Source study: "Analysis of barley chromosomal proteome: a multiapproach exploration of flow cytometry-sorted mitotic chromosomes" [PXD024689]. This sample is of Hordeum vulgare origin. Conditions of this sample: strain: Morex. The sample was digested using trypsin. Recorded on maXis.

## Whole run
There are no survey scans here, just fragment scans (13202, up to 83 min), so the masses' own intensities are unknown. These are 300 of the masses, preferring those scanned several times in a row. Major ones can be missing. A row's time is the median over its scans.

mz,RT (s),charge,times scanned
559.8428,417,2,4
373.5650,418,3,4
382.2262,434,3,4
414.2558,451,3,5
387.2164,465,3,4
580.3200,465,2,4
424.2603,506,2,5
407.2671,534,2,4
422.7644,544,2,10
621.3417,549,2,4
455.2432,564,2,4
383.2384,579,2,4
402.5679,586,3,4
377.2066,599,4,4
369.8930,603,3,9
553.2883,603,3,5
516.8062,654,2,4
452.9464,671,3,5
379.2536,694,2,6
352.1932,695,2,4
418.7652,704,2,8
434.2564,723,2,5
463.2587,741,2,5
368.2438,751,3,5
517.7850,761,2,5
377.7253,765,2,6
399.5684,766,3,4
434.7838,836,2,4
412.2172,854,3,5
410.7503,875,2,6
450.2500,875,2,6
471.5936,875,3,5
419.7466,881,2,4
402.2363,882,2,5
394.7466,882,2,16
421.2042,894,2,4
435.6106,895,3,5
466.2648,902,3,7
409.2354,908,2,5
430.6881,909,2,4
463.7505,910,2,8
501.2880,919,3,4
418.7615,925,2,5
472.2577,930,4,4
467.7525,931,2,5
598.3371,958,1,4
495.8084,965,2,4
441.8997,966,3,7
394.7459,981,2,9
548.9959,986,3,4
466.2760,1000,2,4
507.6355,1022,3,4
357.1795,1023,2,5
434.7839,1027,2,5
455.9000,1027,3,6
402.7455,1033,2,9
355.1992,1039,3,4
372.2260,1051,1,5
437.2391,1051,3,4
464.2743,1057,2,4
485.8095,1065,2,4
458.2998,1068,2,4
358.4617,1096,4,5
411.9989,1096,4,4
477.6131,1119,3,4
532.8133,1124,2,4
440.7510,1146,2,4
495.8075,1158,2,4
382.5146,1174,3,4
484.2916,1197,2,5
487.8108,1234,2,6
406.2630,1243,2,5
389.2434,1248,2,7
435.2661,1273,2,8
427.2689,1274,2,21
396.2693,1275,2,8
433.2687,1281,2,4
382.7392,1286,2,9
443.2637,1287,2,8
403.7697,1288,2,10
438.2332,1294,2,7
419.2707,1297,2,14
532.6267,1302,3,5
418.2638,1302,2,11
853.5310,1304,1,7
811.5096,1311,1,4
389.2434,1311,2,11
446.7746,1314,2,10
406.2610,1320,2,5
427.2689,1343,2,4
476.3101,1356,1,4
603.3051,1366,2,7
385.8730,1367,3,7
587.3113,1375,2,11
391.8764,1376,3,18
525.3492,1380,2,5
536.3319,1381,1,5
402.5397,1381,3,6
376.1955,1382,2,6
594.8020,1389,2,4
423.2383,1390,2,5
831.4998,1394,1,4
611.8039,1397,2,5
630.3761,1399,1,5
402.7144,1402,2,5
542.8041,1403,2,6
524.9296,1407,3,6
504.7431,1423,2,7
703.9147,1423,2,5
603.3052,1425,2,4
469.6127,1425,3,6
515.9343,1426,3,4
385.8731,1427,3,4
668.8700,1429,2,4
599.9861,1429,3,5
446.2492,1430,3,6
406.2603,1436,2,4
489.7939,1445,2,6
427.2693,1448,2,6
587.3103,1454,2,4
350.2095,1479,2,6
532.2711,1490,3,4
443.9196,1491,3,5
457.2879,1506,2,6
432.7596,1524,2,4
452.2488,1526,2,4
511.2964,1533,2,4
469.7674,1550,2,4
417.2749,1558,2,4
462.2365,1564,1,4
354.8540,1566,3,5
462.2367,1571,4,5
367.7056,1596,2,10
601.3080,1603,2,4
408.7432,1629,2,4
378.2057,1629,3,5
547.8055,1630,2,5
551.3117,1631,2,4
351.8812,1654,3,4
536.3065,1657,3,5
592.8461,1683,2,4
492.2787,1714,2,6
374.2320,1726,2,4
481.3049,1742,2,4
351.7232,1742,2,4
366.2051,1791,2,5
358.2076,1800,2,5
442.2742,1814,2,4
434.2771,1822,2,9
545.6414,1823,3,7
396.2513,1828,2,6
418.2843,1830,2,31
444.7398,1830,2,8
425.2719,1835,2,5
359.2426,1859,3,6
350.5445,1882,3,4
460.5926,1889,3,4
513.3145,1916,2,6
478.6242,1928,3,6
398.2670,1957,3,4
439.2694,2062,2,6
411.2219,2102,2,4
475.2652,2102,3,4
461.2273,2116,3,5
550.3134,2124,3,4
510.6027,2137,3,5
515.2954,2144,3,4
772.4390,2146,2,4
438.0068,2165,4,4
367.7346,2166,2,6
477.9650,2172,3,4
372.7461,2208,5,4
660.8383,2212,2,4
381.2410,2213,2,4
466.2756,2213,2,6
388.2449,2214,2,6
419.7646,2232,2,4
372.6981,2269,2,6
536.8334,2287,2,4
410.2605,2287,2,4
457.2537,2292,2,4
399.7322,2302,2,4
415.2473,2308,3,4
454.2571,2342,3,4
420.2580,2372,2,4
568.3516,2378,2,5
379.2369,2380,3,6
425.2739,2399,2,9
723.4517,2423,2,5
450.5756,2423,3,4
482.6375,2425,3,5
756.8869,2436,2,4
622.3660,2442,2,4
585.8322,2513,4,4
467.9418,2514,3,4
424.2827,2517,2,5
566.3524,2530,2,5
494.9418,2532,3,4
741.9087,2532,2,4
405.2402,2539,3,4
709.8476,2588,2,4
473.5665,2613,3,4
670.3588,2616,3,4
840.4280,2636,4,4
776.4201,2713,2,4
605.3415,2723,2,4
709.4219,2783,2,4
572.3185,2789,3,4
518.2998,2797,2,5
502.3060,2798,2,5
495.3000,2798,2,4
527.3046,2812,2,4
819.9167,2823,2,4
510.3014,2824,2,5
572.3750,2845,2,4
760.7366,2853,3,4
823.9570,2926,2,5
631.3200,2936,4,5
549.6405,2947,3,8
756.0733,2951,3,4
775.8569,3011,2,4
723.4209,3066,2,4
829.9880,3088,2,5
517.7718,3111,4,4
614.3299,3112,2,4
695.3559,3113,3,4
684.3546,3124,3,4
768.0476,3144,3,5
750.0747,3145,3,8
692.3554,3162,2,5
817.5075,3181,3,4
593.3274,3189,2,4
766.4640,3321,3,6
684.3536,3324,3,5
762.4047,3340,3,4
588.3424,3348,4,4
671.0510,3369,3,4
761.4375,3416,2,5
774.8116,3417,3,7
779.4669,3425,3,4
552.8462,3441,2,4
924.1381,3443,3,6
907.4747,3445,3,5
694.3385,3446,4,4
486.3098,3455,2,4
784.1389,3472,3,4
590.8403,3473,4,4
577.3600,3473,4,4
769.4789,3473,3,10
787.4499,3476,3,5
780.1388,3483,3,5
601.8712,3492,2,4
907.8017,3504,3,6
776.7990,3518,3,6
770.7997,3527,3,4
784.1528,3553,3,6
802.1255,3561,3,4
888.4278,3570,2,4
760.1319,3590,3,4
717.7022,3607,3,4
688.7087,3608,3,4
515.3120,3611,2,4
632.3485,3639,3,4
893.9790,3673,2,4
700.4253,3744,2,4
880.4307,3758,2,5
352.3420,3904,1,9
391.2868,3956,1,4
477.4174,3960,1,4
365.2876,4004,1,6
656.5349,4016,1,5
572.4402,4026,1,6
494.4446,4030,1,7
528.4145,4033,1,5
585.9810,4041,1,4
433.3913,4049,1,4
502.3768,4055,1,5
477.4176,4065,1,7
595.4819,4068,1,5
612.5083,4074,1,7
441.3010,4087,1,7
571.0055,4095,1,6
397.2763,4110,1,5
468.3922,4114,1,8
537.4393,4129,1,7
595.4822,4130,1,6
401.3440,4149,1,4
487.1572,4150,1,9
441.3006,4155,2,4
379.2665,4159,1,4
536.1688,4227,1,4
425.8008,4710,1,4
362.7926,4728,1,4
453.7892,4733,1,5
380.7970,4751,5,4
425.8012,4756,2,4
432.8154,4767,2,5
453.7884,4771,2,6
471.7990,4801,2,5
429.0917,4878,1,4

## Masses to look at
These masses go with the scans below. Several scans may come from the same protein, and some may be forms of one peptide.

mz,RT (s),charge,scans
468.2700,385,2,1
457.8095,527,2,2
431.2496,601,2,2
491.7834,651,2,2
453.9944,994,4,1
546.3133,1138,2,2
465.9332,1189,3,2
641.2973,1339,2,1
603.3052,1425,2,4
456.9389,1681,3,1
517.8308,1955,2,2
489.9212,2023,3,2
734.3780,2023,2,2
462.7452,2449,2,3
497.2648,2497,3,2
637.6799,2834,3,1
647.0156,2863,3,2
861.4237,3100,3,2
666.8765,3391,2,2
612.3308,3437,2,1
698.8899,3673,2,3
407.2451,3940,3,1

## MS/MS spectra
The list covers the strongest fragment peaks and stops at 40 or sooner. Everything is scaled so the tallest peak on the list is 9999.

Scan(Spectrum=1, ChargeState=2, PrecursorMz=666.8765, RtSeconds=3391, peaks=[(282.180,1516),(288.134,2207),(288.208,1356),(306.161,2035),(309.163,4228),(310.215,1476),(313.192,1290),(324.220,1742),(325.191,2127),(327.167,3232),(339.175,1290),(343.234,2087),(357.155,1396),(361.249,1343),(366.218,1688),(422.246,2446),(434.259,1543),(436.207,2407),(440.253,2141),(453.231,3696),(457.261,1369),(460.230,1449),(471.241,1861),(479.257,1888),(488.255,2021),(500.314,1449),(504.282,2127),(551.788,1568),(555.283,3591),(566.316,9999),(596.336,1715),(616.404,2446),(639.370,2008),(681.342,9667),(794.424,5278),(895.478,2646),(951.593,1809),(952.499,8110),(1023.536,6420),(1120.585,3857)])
Proposed sequence: LVPAGTLDLFMR [confident]
Assigned peaks: y4 566.32; y5 681.34; y8 952.50; y9 1023.54; y6 794.42; y10 1120.59; y3 453.23; internal PAGTLD 555.28; internal PAGT 327.17; y7 895.48; y3-NH3 436.21; internal PAGTL 440.25; internal VPAG 325.19; y2 306.16; y10-H2O++ 551.79; b3 310.22

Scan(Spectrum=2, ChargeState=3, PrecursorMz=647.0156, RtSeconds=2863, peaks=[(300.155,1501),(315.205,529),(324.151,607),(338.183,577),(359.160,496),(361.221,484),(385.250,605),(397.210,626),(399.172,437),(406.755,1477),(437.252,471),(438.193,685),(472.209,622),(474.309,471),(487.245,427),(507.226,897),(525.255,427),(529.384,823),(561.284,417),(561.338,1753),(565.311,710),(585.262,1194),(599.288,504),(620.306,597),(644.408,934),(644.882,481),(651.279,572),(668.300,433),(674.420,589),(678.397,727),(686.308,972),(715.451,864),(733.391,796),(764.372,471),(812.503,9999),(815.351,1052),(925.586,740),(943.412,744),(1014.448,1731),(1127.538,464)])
Proposed sequence: HWNFTEQALPADLIKR [confident]
Assigned peaks: y7 812.50; b8 1014.45; internal ADL 300.16; y7++ 406.76; b4 585.26; b6 815.35; b5 686.31; y5 644.41; y6 715.45; y4 529.38; b7 943.41; y8 925.59; b3 438.19; internal LPAD 397.21; b7++ 472.21; b2 324.15; internal TEQ 359.16; b9 1127.54; b6-H2O++ 399.17; b5-H2O 668.30

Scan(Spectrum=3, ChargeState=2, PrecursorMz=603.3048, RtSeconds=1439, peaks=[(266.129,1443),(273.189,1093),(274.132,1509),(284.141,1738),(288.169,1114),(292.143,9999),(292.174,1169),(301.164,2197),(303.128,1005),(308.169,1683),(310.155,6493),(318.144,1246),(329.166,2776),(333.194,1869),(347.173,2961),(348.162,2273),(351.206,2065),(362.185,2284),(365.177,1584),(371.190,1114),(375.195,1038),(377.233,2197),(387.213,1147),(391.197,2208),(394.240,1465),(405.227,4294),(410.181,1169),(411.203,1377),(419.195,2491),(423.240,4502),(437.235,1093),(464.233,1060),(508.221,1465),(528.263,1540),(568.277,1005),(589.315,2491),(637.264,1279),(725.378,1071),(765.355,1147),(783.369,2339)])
Proposed sequence: unassigned

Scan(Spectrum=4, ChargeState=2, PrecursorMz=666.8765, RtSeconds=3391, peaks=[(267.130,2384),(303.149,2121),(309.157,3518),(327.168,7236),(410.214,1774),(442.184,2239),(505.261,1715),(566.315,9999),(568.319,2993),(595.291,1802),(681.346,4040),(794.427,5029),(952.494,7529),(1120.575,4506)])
The same precursor as scan 1 and at about the same time. The peaks in common include that scan's y4, y5, y6, y8 and y10.
Proposed sequence: LVPAGTLDLFMR [probable]
Assigned peaks: y4 566.32; y8 952.49; internal PAGT 327.17; y6 794.43; y10 1120.58; y5 681.35

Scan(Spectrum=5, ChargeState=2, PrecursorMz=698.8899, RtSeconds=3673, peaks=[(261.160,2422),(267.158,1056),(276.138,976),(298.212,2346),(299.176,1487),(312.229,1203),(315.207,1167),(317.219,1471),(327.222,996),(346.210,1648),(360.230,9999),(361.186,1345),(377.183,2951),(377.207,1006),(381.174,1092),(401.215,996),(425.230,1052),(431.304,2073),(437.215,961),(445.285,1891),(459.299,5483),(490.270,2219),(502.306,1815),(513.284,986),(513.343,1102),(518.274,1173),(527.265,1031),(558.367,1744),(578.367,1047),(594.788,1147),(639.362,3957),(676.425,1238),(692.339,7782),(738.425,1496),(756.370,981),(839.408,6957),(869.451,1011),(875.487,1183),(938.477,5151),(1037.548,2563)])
Proposed sequence: LFVVVFPSFGER [confident]
Assigned peaks: b3 360.23; y6 692.34; y7 839.41; b4 459.30; y8 938.48; y9 1037.55; b2 261.16; internal VVV 298.21; a4 431.30; internal FVVV 445.29; b5 558.37; y3 361.19

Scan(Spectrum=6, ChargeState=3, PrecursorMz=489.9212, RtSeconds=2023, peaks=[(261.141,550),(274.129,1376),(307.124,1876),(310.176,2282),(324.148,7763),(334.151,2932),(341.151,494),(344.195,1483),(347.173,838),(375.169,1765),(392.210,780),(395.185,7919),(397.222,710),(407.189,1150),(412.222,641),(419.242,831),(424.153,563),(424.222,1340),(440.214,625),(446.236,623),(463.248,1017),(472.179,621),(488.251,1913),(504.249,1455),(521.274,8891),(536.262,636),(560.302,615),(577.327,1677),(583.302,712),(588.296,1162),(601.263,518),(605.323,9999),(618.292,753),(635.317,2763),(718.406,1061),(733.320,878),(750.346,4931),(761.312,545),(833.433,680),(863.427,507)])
Proposed sequence: WHAPLIDNPNYK [confident]
Assigned peaks: b5 605.32; y4 521.27; b3 395.19; b2 324.15; y6 750.35; y5 635.32; y2 310.18; internal PNY 375.17; a5 577.33; y4-NH3 504.25; y3 424.22; y3-NH3 407.19; b6 718.41; y6-NH3 733.32; internal HAPL 419.24; y5-NH3 618.29; b7 833.43; internal IDNP 440.21; y4++ 261.14; y7 863.43

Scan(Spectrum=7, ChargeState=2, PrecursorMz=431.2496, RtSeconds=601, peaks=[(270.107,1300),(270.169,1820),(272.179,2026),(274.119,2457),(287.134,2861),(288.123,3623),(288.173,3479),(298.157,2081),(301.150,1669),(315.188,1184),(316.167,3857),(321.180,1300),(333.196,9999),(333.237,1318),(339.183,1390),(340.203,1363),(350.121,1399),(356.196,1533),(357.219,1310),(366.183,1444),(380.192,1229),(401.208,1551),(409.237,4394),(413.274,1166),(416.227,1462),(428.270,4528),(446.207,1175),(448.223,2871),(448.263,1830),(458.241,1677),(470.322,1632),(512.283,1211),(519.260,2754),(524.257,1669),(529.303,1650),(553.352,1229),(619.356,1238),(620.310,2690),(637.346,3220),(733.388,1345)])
Proposed sequence: KITADWK [confident]
Assigned peaks: y2 333.20; y2-NH3 316.17; internal TAD 288.12; y3 448.22; y4 519.26; y5 620.31; b5 529.30; internal ITAD 401.21; y6 733.39

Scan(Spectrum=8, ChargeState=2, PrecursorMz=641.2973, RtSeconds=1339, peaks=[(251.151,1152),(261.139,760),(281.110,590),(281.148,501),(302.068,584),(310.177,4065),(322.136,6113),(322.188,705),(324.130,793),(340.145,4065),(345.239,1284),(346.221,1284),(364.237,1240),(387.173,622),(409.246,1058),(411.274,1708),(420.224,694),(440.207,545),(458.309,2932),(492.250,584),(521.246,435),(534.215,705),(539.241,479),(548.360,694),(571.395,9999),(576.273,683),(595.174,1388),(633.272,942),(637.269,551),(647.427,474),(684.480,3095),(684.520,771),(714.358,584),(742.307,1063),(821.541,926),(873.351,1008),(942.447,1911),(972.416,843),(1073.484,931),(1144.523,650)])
Proposed sequence: HAMPMSSMVYK [confident]
Assigned peaks: b3-H2O 322.14; y2 310.18; b3 340.15; y8 942.45; b7 742.31; y3 409.25; b8 873.35; internal PMSSMV 633.27; y9 1073.48; b9 972.42; y10 1144.52; y6 714.36; b6-H2O 637.27

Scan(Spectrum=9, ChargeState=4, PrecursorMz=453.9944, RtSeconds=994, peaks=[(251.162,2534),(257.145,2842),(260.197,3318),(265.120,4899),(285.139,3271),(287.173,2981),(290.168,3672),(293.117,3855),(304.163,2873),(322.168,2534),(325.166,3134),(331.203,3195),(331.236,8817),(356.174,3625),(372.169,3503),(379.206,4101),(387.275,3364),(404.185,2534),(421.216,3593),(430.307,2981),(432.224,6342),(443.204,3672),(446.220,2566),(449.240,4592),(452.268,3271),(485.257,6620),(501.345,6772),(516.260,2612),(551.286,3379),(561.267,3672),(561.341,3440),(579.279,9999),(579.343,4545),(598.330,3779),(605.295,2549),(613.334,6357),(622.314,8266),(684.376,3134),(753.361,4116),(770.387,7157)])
Proposed sequence: ASKYEPAGHSFHAVALK [probable]
Assigned peaks: b5 579.28; y3 331.24; y5 501.35; b4-H2O 432.22; internal SFHA 443.20; b5-H2O 561.27; internal FHA 356.17; internal HSF 372.17; a5 551.29; y2 260.20; b3 287.17; y4 430.31

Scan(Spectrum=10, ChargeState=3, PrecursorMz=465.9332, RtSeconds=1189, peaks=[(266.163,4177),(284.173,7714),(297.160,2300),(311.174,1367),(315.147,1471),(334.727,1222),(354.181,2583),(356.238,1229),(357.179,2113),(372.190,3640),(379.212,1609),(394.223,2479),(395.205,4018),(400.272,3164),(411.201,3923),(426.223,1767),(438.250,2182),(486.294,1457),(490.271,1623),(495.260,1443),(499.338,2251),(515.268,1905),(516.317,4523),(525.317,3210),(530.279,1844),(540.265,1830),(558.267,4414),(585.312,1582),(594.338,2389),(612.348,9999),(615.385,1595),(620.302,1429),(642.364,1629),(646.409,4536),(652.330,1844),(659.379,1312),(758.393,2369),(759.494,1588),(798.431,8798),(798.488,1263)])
Proposed sequence: IIGADKWSLQHK [probable]
Assigned peaks: y5 612.35; y6 798.43; y2 284.17; y2-H2O 266.16; y3-NH3 395.21; internal GADK 372.19; y4 525.32; y3-H2O 394.22; y5-H2O 594.34; internal IGAD 357.18; internal LQH 379.21; y10++ 585.31

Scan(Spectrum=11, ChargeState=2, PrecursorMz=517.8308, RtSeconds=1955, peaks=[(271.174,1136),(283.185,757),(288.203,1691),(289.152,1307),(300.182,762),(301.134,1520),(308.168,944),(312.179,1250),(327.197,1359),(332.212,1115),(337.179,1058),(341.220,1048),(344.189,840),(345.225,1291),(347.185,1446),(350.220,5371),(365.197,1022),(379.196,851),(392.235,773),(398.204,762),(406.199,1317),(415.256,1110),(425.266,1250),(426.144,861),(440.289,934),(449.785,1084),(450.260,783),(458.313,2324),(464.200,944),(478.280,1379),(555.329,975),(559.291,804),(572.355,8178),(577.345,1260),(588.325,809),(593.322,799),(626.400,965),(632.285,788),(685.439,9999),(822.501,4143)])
Proposed sequence: VIHLNLVAR [confident]
Assigned peaks: y6 685.44; y5 572.36; b3 350.22; y7 822.50; y4 458.31; internal IHLN 478.28; y3 345.23; b5 577.35; b3-H2O 332.21; internal LNL 341.22; internal HLN 365.20; y5-NH3 555.33; internal LNLV 440.29

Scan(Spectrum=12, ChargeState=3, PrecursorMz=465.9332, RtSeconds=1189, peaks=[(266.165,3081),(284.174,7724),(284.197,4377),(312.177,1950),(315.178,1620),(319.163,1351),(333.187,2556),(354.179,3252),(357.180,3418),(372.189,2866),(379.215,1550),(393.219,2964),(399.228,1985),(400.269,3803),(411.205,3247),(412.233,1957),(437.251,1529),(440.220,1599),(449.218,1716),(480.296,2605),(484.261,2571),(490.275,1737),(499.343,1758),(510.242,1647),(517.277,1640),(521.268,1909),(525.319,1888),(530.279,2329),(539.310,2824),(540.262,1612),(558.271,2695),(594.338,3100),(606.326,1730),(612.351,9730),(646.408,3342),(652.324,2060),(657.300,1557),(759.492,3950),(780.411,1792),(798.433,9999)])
Same precursor as scan 10 and at about the same time. The peaks in common include that scan's y2, y4, y5 and y6.
Proposed sequence: IIGADKWSLQHK [confident]
Assigned peaks: y6 798.43; y5 612.35; y2 284.17; b3 284.20; internal IGAD 357.18; y5-H2O 594.34; y2-H2O 266.17; internal GADK 372.19; y3 412.23; y4 525.32; y6-H2O 780.41

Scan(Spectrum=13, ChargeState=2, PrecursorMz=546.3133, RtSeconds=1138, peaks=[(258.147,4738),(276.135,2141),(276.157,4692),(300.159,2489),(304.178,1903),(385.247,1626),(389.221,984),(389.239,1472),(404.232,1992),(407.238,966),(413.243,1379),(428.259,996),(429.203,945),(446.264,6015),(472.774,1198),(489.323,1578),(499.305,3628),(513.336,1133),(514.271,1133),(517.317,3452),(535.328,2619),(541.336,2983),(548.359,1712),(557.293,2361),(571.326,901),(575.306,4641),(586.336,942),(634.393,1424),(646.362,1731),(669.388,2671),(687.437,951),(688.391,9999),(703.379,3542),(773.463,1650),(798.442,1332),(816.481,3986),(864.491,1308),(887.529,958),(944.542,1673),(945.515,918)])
Proposed sequence: FGAKLEGIEK [confident]
Assigned peaks: y6 688.39; y4 446.26; y2-H2O 258.15; y2 276.16; y5 575.31; y7 816.48; b5-H2O 499.31; b7 703.38; b5 517.32; internal LEG 300.16; y5-H2O 557.29; b3 276.14; b4 404.23; b6 646.36; y9 944.54; a5 489.32; y3 389.24; internal LEGI 413.24; b8-H2O 798.44; y9++ 472.77; y4-H2O 428.26; y8 887.53; internal EGIE 429.20; b9 945.52

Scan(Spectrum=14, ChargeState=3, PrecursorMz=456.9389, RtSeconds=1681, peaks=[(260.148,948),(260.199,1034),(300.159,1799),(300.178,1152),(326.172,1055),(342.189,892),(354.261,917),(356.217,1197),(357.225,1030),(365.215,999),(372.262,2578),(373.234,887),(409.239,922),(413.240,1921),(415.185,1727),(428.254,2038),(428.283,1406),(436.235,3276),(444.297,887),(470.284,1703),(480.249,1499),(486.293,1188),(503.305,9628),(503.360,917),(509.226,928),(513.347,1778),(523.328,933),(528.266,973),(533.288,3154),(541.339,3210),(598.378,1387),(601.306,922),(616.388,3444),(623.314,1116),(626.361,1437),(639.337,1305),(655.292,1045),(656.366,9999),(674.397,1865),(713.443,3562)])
Proposed sequence: KLGELDPLMKPK [confident]
Assigned peaks: b6 656.37; y4 503.31; y6 713.44; y5 616.39; b5 541.34; y3 372.26; b4 428.25; internal LGEL 413.24; internal LGE 300.16; a5 513.35; internal GELD 415.19; internal PLMK 470.28; b6-NH3 639.34; internal LDP 326.17; y6++ 357.23; b5-H2O 523.33; internal PLM 342.19

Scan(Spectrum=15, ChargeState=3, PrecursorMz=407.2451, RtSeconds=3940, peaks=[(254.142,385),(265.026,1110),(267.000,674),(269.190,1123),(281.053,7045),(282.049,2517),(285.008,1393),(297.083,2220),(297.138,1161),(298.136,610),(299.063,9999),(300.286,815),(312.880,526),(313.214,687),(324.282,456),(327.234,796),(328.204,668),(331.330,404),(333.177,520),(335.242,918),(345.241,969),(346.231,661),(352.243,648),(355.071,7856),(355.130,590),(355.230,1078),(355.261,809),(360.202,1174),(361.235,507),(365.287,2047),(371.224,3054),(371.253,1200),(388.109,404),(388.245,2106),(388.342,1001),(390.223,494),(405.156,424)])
Proposed sequence: not identified

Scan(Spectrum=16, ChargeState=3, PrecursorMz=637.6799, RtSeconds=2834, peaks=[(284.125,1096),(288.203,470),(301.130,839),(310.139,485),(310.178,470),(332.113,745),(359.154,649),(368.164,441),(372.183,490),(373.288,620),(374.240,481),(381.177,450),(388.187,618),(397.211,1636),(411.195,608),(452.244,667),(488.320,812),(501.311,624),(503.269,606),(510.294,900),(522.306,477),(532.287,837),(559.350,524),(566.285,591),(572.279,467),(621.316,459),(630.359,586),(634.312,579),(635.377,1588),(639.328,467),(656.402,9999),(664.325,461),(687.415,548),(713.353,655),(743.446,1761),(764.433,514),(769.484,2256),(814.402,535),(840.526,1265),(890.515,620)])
Proposed sequence: KHWNFTEQALPADLIK [confident]
Assigned peaks: y6 656.40; y7 769.48; internal LPAD 397.21; y8 840.53; internal PAD 284.13; internal PADLI 510.29; internal WN 301.13; y4 488.32; b3 452.24; b5 713.35; y3 373.29; b4 566.29; b6 814.40; y5 559.35

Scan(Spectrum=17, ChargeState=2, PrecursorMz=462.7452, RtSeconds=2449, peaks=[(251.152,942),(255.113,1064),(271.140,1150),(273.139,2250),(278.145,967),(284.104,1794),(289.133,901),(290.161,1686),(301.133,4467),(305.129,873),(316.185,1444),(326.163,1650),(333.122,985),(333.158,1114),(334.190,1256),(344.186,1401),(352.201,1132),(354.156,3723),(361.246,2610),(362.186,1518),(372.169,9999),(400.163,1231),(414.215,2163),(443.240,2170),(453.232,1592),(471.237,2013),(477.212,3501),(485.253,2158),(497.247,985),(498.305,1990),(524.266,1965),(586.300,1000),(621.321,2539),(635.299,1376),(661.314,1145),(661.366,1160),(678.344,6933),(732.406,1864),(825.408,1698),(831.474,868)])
Proposed sequence: VFGPAFMR [confident]
Assigned peaks: y6 678.34; y5 621.32; y4 524.27; y7 825.41; y3 453.23; y6-NH3 661.31; y2-NH3 289.13

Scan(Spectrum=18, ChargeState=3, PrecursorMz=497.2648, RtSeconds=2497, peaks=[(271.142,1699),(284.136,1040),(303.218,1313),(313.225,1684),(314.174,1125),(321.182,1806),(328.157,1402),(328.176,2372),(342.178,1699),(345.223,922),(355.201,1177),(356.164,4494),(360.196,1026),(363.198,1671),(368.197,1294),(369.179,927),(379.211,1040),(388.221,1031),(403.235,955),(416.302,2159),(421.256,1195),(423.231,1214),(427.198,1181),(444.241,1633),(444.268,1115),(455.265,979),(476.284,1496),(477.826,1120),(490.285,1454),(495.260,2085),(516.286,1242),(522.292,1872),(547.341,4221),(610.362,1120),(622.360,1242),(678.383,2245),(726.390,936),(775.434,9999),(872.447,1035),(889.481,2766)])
Proposed sequence: EMLAGVNPMMIKR [confident]
Assigned peaks: y6 775.43; b3-H2O 356.16; y4 547.34; y7 889.48; y5 678.38; y3 416.30; internal GVN 271.14; internal AGVN 342.18; y2 303.22; internal GVNP 368.20; b4-H2O 427.20; y7-NH3 872.45; y6++ 388.22

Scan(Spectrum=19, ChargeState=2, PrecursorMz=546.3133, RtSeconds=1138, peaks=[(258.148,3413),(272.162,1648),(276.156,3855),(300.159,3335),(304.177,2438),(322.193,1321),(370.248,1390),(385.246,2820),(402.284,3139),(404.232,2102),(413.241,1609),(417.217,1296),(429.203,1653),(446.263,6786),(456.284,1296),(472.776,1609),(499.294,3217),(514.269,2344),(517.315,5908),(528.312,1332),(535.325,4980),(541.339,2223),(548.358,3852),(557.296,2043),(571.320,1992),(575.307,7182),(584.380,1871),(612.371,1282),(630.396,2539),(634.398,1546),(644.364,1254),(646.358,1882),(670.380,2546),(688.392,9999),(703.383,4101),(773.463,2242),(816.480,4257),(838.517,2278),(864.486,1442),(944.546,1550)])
The same precursor as scan 13 and at about the same time. The peaks in common include that scan's b7, y2, y4, y5, y6, y7, y9 and y9++.
Proposed sequence: FGAKLEGIEK [confident]
Assigned peaks: y6 688.39; y5 575.31; y4 446.26; b5 517.32; y7 816.48; b7 703.38; y2 276.16; y2-H2O 258.15; internal LEG 300.16; y6-H2O 670.38; b4 404.23; y5-H2O 557.30; b6 646.36; internal EGIE 429.20; internal LEGI 413.24; y9++ 472.78; y9 944.55; internal GAKL 370.25

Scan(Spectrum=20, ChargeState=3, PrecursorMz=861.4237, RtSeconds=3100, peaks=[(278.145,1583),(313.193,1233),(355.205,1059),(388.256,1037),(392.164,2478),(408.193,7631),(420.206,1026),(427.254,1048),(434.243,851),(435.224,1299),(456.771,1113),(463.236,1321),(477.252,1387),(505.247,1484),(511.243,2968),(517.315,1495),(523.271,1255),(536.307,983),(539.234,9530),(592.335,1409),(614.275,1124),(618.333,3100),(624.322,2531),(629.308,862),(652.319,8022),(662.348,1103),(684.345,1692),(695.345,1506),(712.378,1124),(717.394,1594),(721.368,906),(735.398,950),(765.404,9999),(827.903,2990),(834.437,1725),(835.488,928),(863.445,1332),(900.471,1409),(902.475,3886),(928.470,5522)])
Proposed sequence: FPYMLLYPNTSDHTGQAEGLTAR [probable]
Assigned peaks: b6 765.40; b4 539.23; b5 652.32; b3 408.19; b7 928.47; y9 902.48; internal PYMLL 618.33; y16++ 827.90; a4 511.24; a5 624.32; internal PYM 392.16; y7 717.39; y5 517.32; a7 900.47

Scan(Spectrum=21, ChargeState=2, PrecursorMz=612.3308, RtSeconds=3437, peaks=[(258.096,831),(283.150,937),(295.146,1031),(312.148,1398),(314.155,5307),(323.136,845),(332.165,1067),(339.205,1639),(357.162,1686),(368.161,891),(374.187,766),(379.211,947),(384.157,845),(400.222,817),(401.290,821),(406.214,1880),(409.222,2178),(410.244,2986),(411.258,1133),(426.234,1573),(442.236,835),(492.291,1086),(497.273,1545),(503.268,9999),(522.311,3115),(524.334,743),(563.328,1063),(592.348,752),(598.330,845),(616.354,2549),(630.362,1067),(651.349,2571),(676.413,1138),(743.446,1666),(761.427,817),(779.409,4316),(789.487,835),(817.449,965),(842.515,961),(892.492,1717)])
Proposed sequence: ISMIQEIFSR [confident]
Assigned peaks: y8-H2O++ 503.27; b3-H2O 314.16; y6 779.41; y4 522.31; y5 651.35; y3 409.22; y7 892.49; b3 332.17

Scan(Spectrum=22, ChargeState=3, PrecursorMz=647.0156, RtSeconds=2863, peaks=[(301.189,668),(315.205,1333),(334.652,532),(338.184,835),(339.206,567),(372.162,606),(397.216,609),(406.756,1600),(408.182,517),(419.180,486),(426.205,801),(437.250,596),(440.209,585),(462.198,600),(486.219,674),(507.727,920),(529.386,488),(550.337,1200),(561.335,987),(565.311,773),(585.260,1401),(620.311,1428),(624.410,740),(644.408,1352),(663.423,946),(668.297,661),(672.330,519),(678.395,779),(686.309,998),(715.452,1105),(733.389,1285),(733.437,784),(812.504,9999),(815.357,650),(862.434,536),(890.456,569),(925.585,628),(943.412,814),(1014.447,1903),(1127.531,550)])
Same precursor as scan 2 and at about the same time. Shared peaks include scan 2's b8, b9, y4, y5, y6, y7, y7++ and y8.
Proposed sequence: HWNFTEQALPADLIKR [confident]
Assigned peaks: y7 812.50; b8 1014.45; y7++ 406.76; b4 585.26; y5 644.41; y6 715.45; b5 686.31; b8++ 507.73; b7 943.41; b5-H2O 668.30; b6 815.36; y8 925.59; b9 1127.53; b5-H2O++ 334.65; b6++ 408.18; y4 529.39

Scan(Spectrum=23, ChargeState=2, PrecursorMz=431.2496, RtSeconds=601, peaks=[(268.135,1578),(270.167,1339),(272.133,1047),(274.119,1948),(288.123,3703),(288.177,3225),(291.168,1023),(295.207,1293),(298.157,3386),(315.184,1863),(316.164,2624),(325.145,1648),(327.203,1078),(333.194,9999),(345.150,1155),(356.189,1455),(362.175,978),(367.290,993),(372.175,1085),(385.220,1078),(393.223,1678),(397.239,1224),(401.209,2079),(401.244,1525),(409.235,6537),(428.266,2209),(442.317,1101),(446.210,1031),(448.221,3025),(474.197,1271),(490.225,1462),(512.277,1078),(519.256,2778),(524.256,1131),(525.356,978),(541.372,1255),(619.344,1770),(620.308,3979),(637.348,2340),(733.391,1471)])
The same precursor as scan 7 and at about the same time. Shared peaks include that scan's y2, y3, y4, y5 and y6.
Proposed sequence: KITADWK [confident]
Assigned peaks: y2 333.19; y5 620.31; internal TAD 288.12; y3 448.22; y4 519.26; y2-NH3 316.16; y2-H2O 315.18; y6 733.39; internal TADW 474.20; b5-NH3 512.28

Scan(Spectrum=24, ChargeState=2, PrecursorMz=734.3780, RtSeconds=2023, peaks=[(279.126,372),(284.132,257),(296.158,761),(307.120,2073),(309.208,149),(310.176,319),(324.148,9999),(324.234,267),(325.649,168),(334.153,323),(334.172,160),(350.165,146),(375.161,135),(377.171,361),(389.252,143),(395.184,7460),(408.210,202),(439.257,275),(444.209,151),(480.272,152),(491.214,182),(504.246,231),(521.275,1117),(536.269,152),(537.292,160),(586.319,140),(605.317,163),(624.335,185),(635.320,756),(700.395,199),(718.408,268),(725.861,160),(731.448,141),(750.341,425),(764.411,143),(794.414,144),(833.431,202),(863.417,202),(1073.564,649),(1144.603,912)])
Same neutral mass as scan 6, in a different charge state and at about the same time. Shared peaks include scan 6's b5, b6, b7, y2, y4, y5, y6 and y7.
Proposed sequence: WHAPLIDNPNYK [confident]
Assigned peaks: b2 324.15; b3 395.18; y4 521.28; y10 1144.60; y5 635.32; y9 1073.56; y6 750.34; b3-H2O 377.17; y2 310.18; internal PLID 439.26; b6 718.41; y4-NH3 504.25; b7-H2O++ 408.21; b7 833.43; y7 863.42; b6-H2O 700.40; b5 605.32; y9++ 537.29; precursor-NH3++ 725.86

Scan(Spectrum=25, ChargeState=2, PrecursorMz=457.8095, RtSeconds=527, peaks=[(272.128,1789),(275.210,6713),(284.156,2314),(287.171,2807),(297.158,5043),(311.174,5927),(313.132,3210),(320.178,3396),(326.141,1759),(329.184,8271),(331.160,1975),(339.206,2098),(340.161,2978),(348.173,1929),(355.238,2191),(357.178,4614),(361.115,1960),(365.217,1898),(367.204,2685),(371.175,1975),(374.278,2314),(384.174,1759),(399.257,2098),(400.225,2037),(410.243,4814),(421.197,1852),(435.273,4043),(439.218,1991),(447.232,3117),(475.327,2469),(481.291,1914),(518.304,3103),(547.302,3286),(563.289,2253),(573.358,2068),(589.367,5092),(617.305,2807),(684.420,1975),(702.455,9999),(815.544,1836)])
Proposed sequence: VLLNTVKK [probable]
Assigned peaks: y6 702.46; internal LNT 329.18; y2 275.21; internal LNT-H2O 311.17; y5 589.37; y4 475.33; y3 374.28; y7 815.54

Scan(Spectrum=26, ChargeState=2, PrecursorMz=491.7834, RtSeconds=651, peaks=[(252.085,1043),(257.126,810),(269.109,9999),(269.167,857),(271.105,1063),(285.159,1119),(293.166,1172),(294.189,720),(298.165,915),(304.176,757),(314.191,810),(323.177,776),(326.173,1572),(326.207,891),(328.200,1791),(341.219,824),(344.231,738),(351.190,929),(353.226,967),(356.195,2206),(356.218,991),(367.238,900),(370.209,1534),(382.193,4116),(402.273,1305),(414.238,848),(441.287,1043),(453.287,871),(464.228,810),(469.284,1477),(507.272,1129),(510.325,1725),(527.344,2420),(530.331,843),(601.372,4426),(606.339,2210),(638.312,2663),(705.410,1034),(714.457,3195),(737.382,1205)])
Proposed sequence: MHIAQGVVK [confident]
Assigned peaks: b2 269.11; y6 601.37; b3 382.19; y7 714.46; b6 638.31; internal AQGV 356.20; internal IAQG 370.21; y4 402.27; b7 737.38; internal QGV 285.16; y5 530.33; internal AQG 257.13

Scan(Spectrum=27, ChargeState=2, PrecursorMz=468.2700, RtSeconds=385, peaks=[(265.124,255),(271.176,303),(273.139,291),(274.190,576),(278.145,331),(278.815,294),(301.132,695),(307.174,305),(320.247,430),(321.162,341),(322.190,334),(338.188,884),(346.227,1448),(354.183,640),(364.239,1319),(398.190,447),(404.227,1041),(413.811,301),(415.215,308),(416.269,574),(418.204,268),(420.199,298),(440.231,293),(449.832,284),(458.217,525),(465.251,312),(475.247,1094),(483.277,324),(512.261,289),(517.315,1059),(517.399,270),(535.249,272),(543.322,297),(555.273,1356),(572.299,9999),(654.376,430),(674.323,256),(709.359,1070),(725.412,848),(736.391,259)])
Proposed sequence: LLHPHYR [probable]
Assigned peaks: y4 572.30; b3-H2O 346.23; y4-NH3 555.27; b3 364.24; y3 475.25; y5 709.36; y2 338.19; internal HY 301.13; y3-NH3 458.22; internal PHY 398.19; y2-NH3 321.16; y4-NH3++ 278.15; internal HY-CO 273.14; internal HPHY 535.25

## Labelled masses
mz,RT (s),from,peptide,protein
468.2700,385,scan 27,LLHPHYR,Lipoxygenase (F2CWD2)
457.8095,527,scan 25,VLLNTVKK,tyrosine--tRNA ligase (F2DEW2)
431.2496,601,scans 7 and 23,KITADWK,Uncharacterized protein (A0A8I6XA06)
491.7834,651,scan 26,MHIAQGVVK,tyrosine--tRNA ligase (F2DEW2)
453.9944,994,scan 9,ASKYEPAGHSFHAVALK,DnaJ homolog subfamily C member 2 (M0Y5F8)
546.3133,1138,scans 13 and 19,FGAKLEGIEK,Lipoxygenase (F2CWD2)
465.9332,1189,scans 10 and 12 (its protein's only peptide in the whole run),IIGADKWSLQHK,PARP-type domain-containing protein (A0A8I6WTB1) (rests on one peptide)
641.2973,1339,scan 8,HAMPMSSMVYK,Lipoxygenase (F2CWD2)
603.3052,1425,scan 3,no label,-
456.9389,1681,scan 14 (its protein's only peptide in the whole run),KLGELDPLMKPK,Phenylalanine ammonia-lyase (F2CY41) (rests on one peptide)
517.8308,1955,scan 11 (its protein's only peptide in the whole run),VIHLNLVAR,Multiple inositol polyphosphate phosphatase 1 (F2DQZ9) (rests on one peptide)
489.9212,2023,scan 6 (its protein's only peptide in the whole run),WHAPLIDNPNYK,Predicted protein (F2D3U6) (rests on one peptide)
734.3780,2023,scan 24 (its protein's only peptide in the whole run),WHAPLIDNPNYK,Predicted protein (F2D3U6) (rests on one peptide)
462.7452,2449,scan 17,VFGPAFMR,DnaJ homolog subfamily C member 2 (M0Y5F8)
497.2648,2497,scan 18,EMLAGVNPMMIKR,Lipoxygenase (F2CWD2)
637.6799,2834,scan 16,KHWNFTEQALPADLIK,Lipoxygenase (F2CWD2)
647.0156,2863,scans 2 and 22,HWNFTEQALPADLIKR,Lipoxygenase (F2CWD2)
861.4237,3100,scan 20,FPYMLLYPNTSDHTGQAEGLTAR,Lipoxygenase (F2CWD2)
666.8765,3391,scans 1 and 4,LVPAGTLDLFMR,Uncharacterized protein (A0A8I6XA06)
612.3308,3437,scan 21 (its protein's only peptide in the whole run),ISMIQEIFSR,Uncharacterized protein (A0A8I6YJL8) (rests on one peptide)
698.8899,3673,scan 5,LFVVVFPSFGER,Cysteine synthase (A0A8I6X7G9)
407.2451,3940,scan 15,no label,-

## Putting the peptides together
- Scans 1, 4, 7 and 23: 2 peptides of Uncharacterized protein (LOC123442442, A0A8I6XA06). These scans cover residues 470-481 and 579-585 of its 703 residues.
- Scans 2, 8, 13, 16, 18, 19, 20, 22 and 27: 7 peptides of Lipoxygenase (LOC123452148, F2CWD2). These scans cover residues 367-379, 547-553, 582-608, 805-814 and 834-856 of its 864 residues.
- Scans 9 and 17: 2 peptides of DnaJ homolog subfamily C member 2 (LOC123451915, M0Y5F8). These scans cover residues 33-49 and 198-205 of its 667 residues.
- Scans 25 and 26: 2 peptides of tyrosine--tRNA ligase (LOC123407602, F2DEW2). These scans cover residues 95-103 and 387-394 of its 399 residues.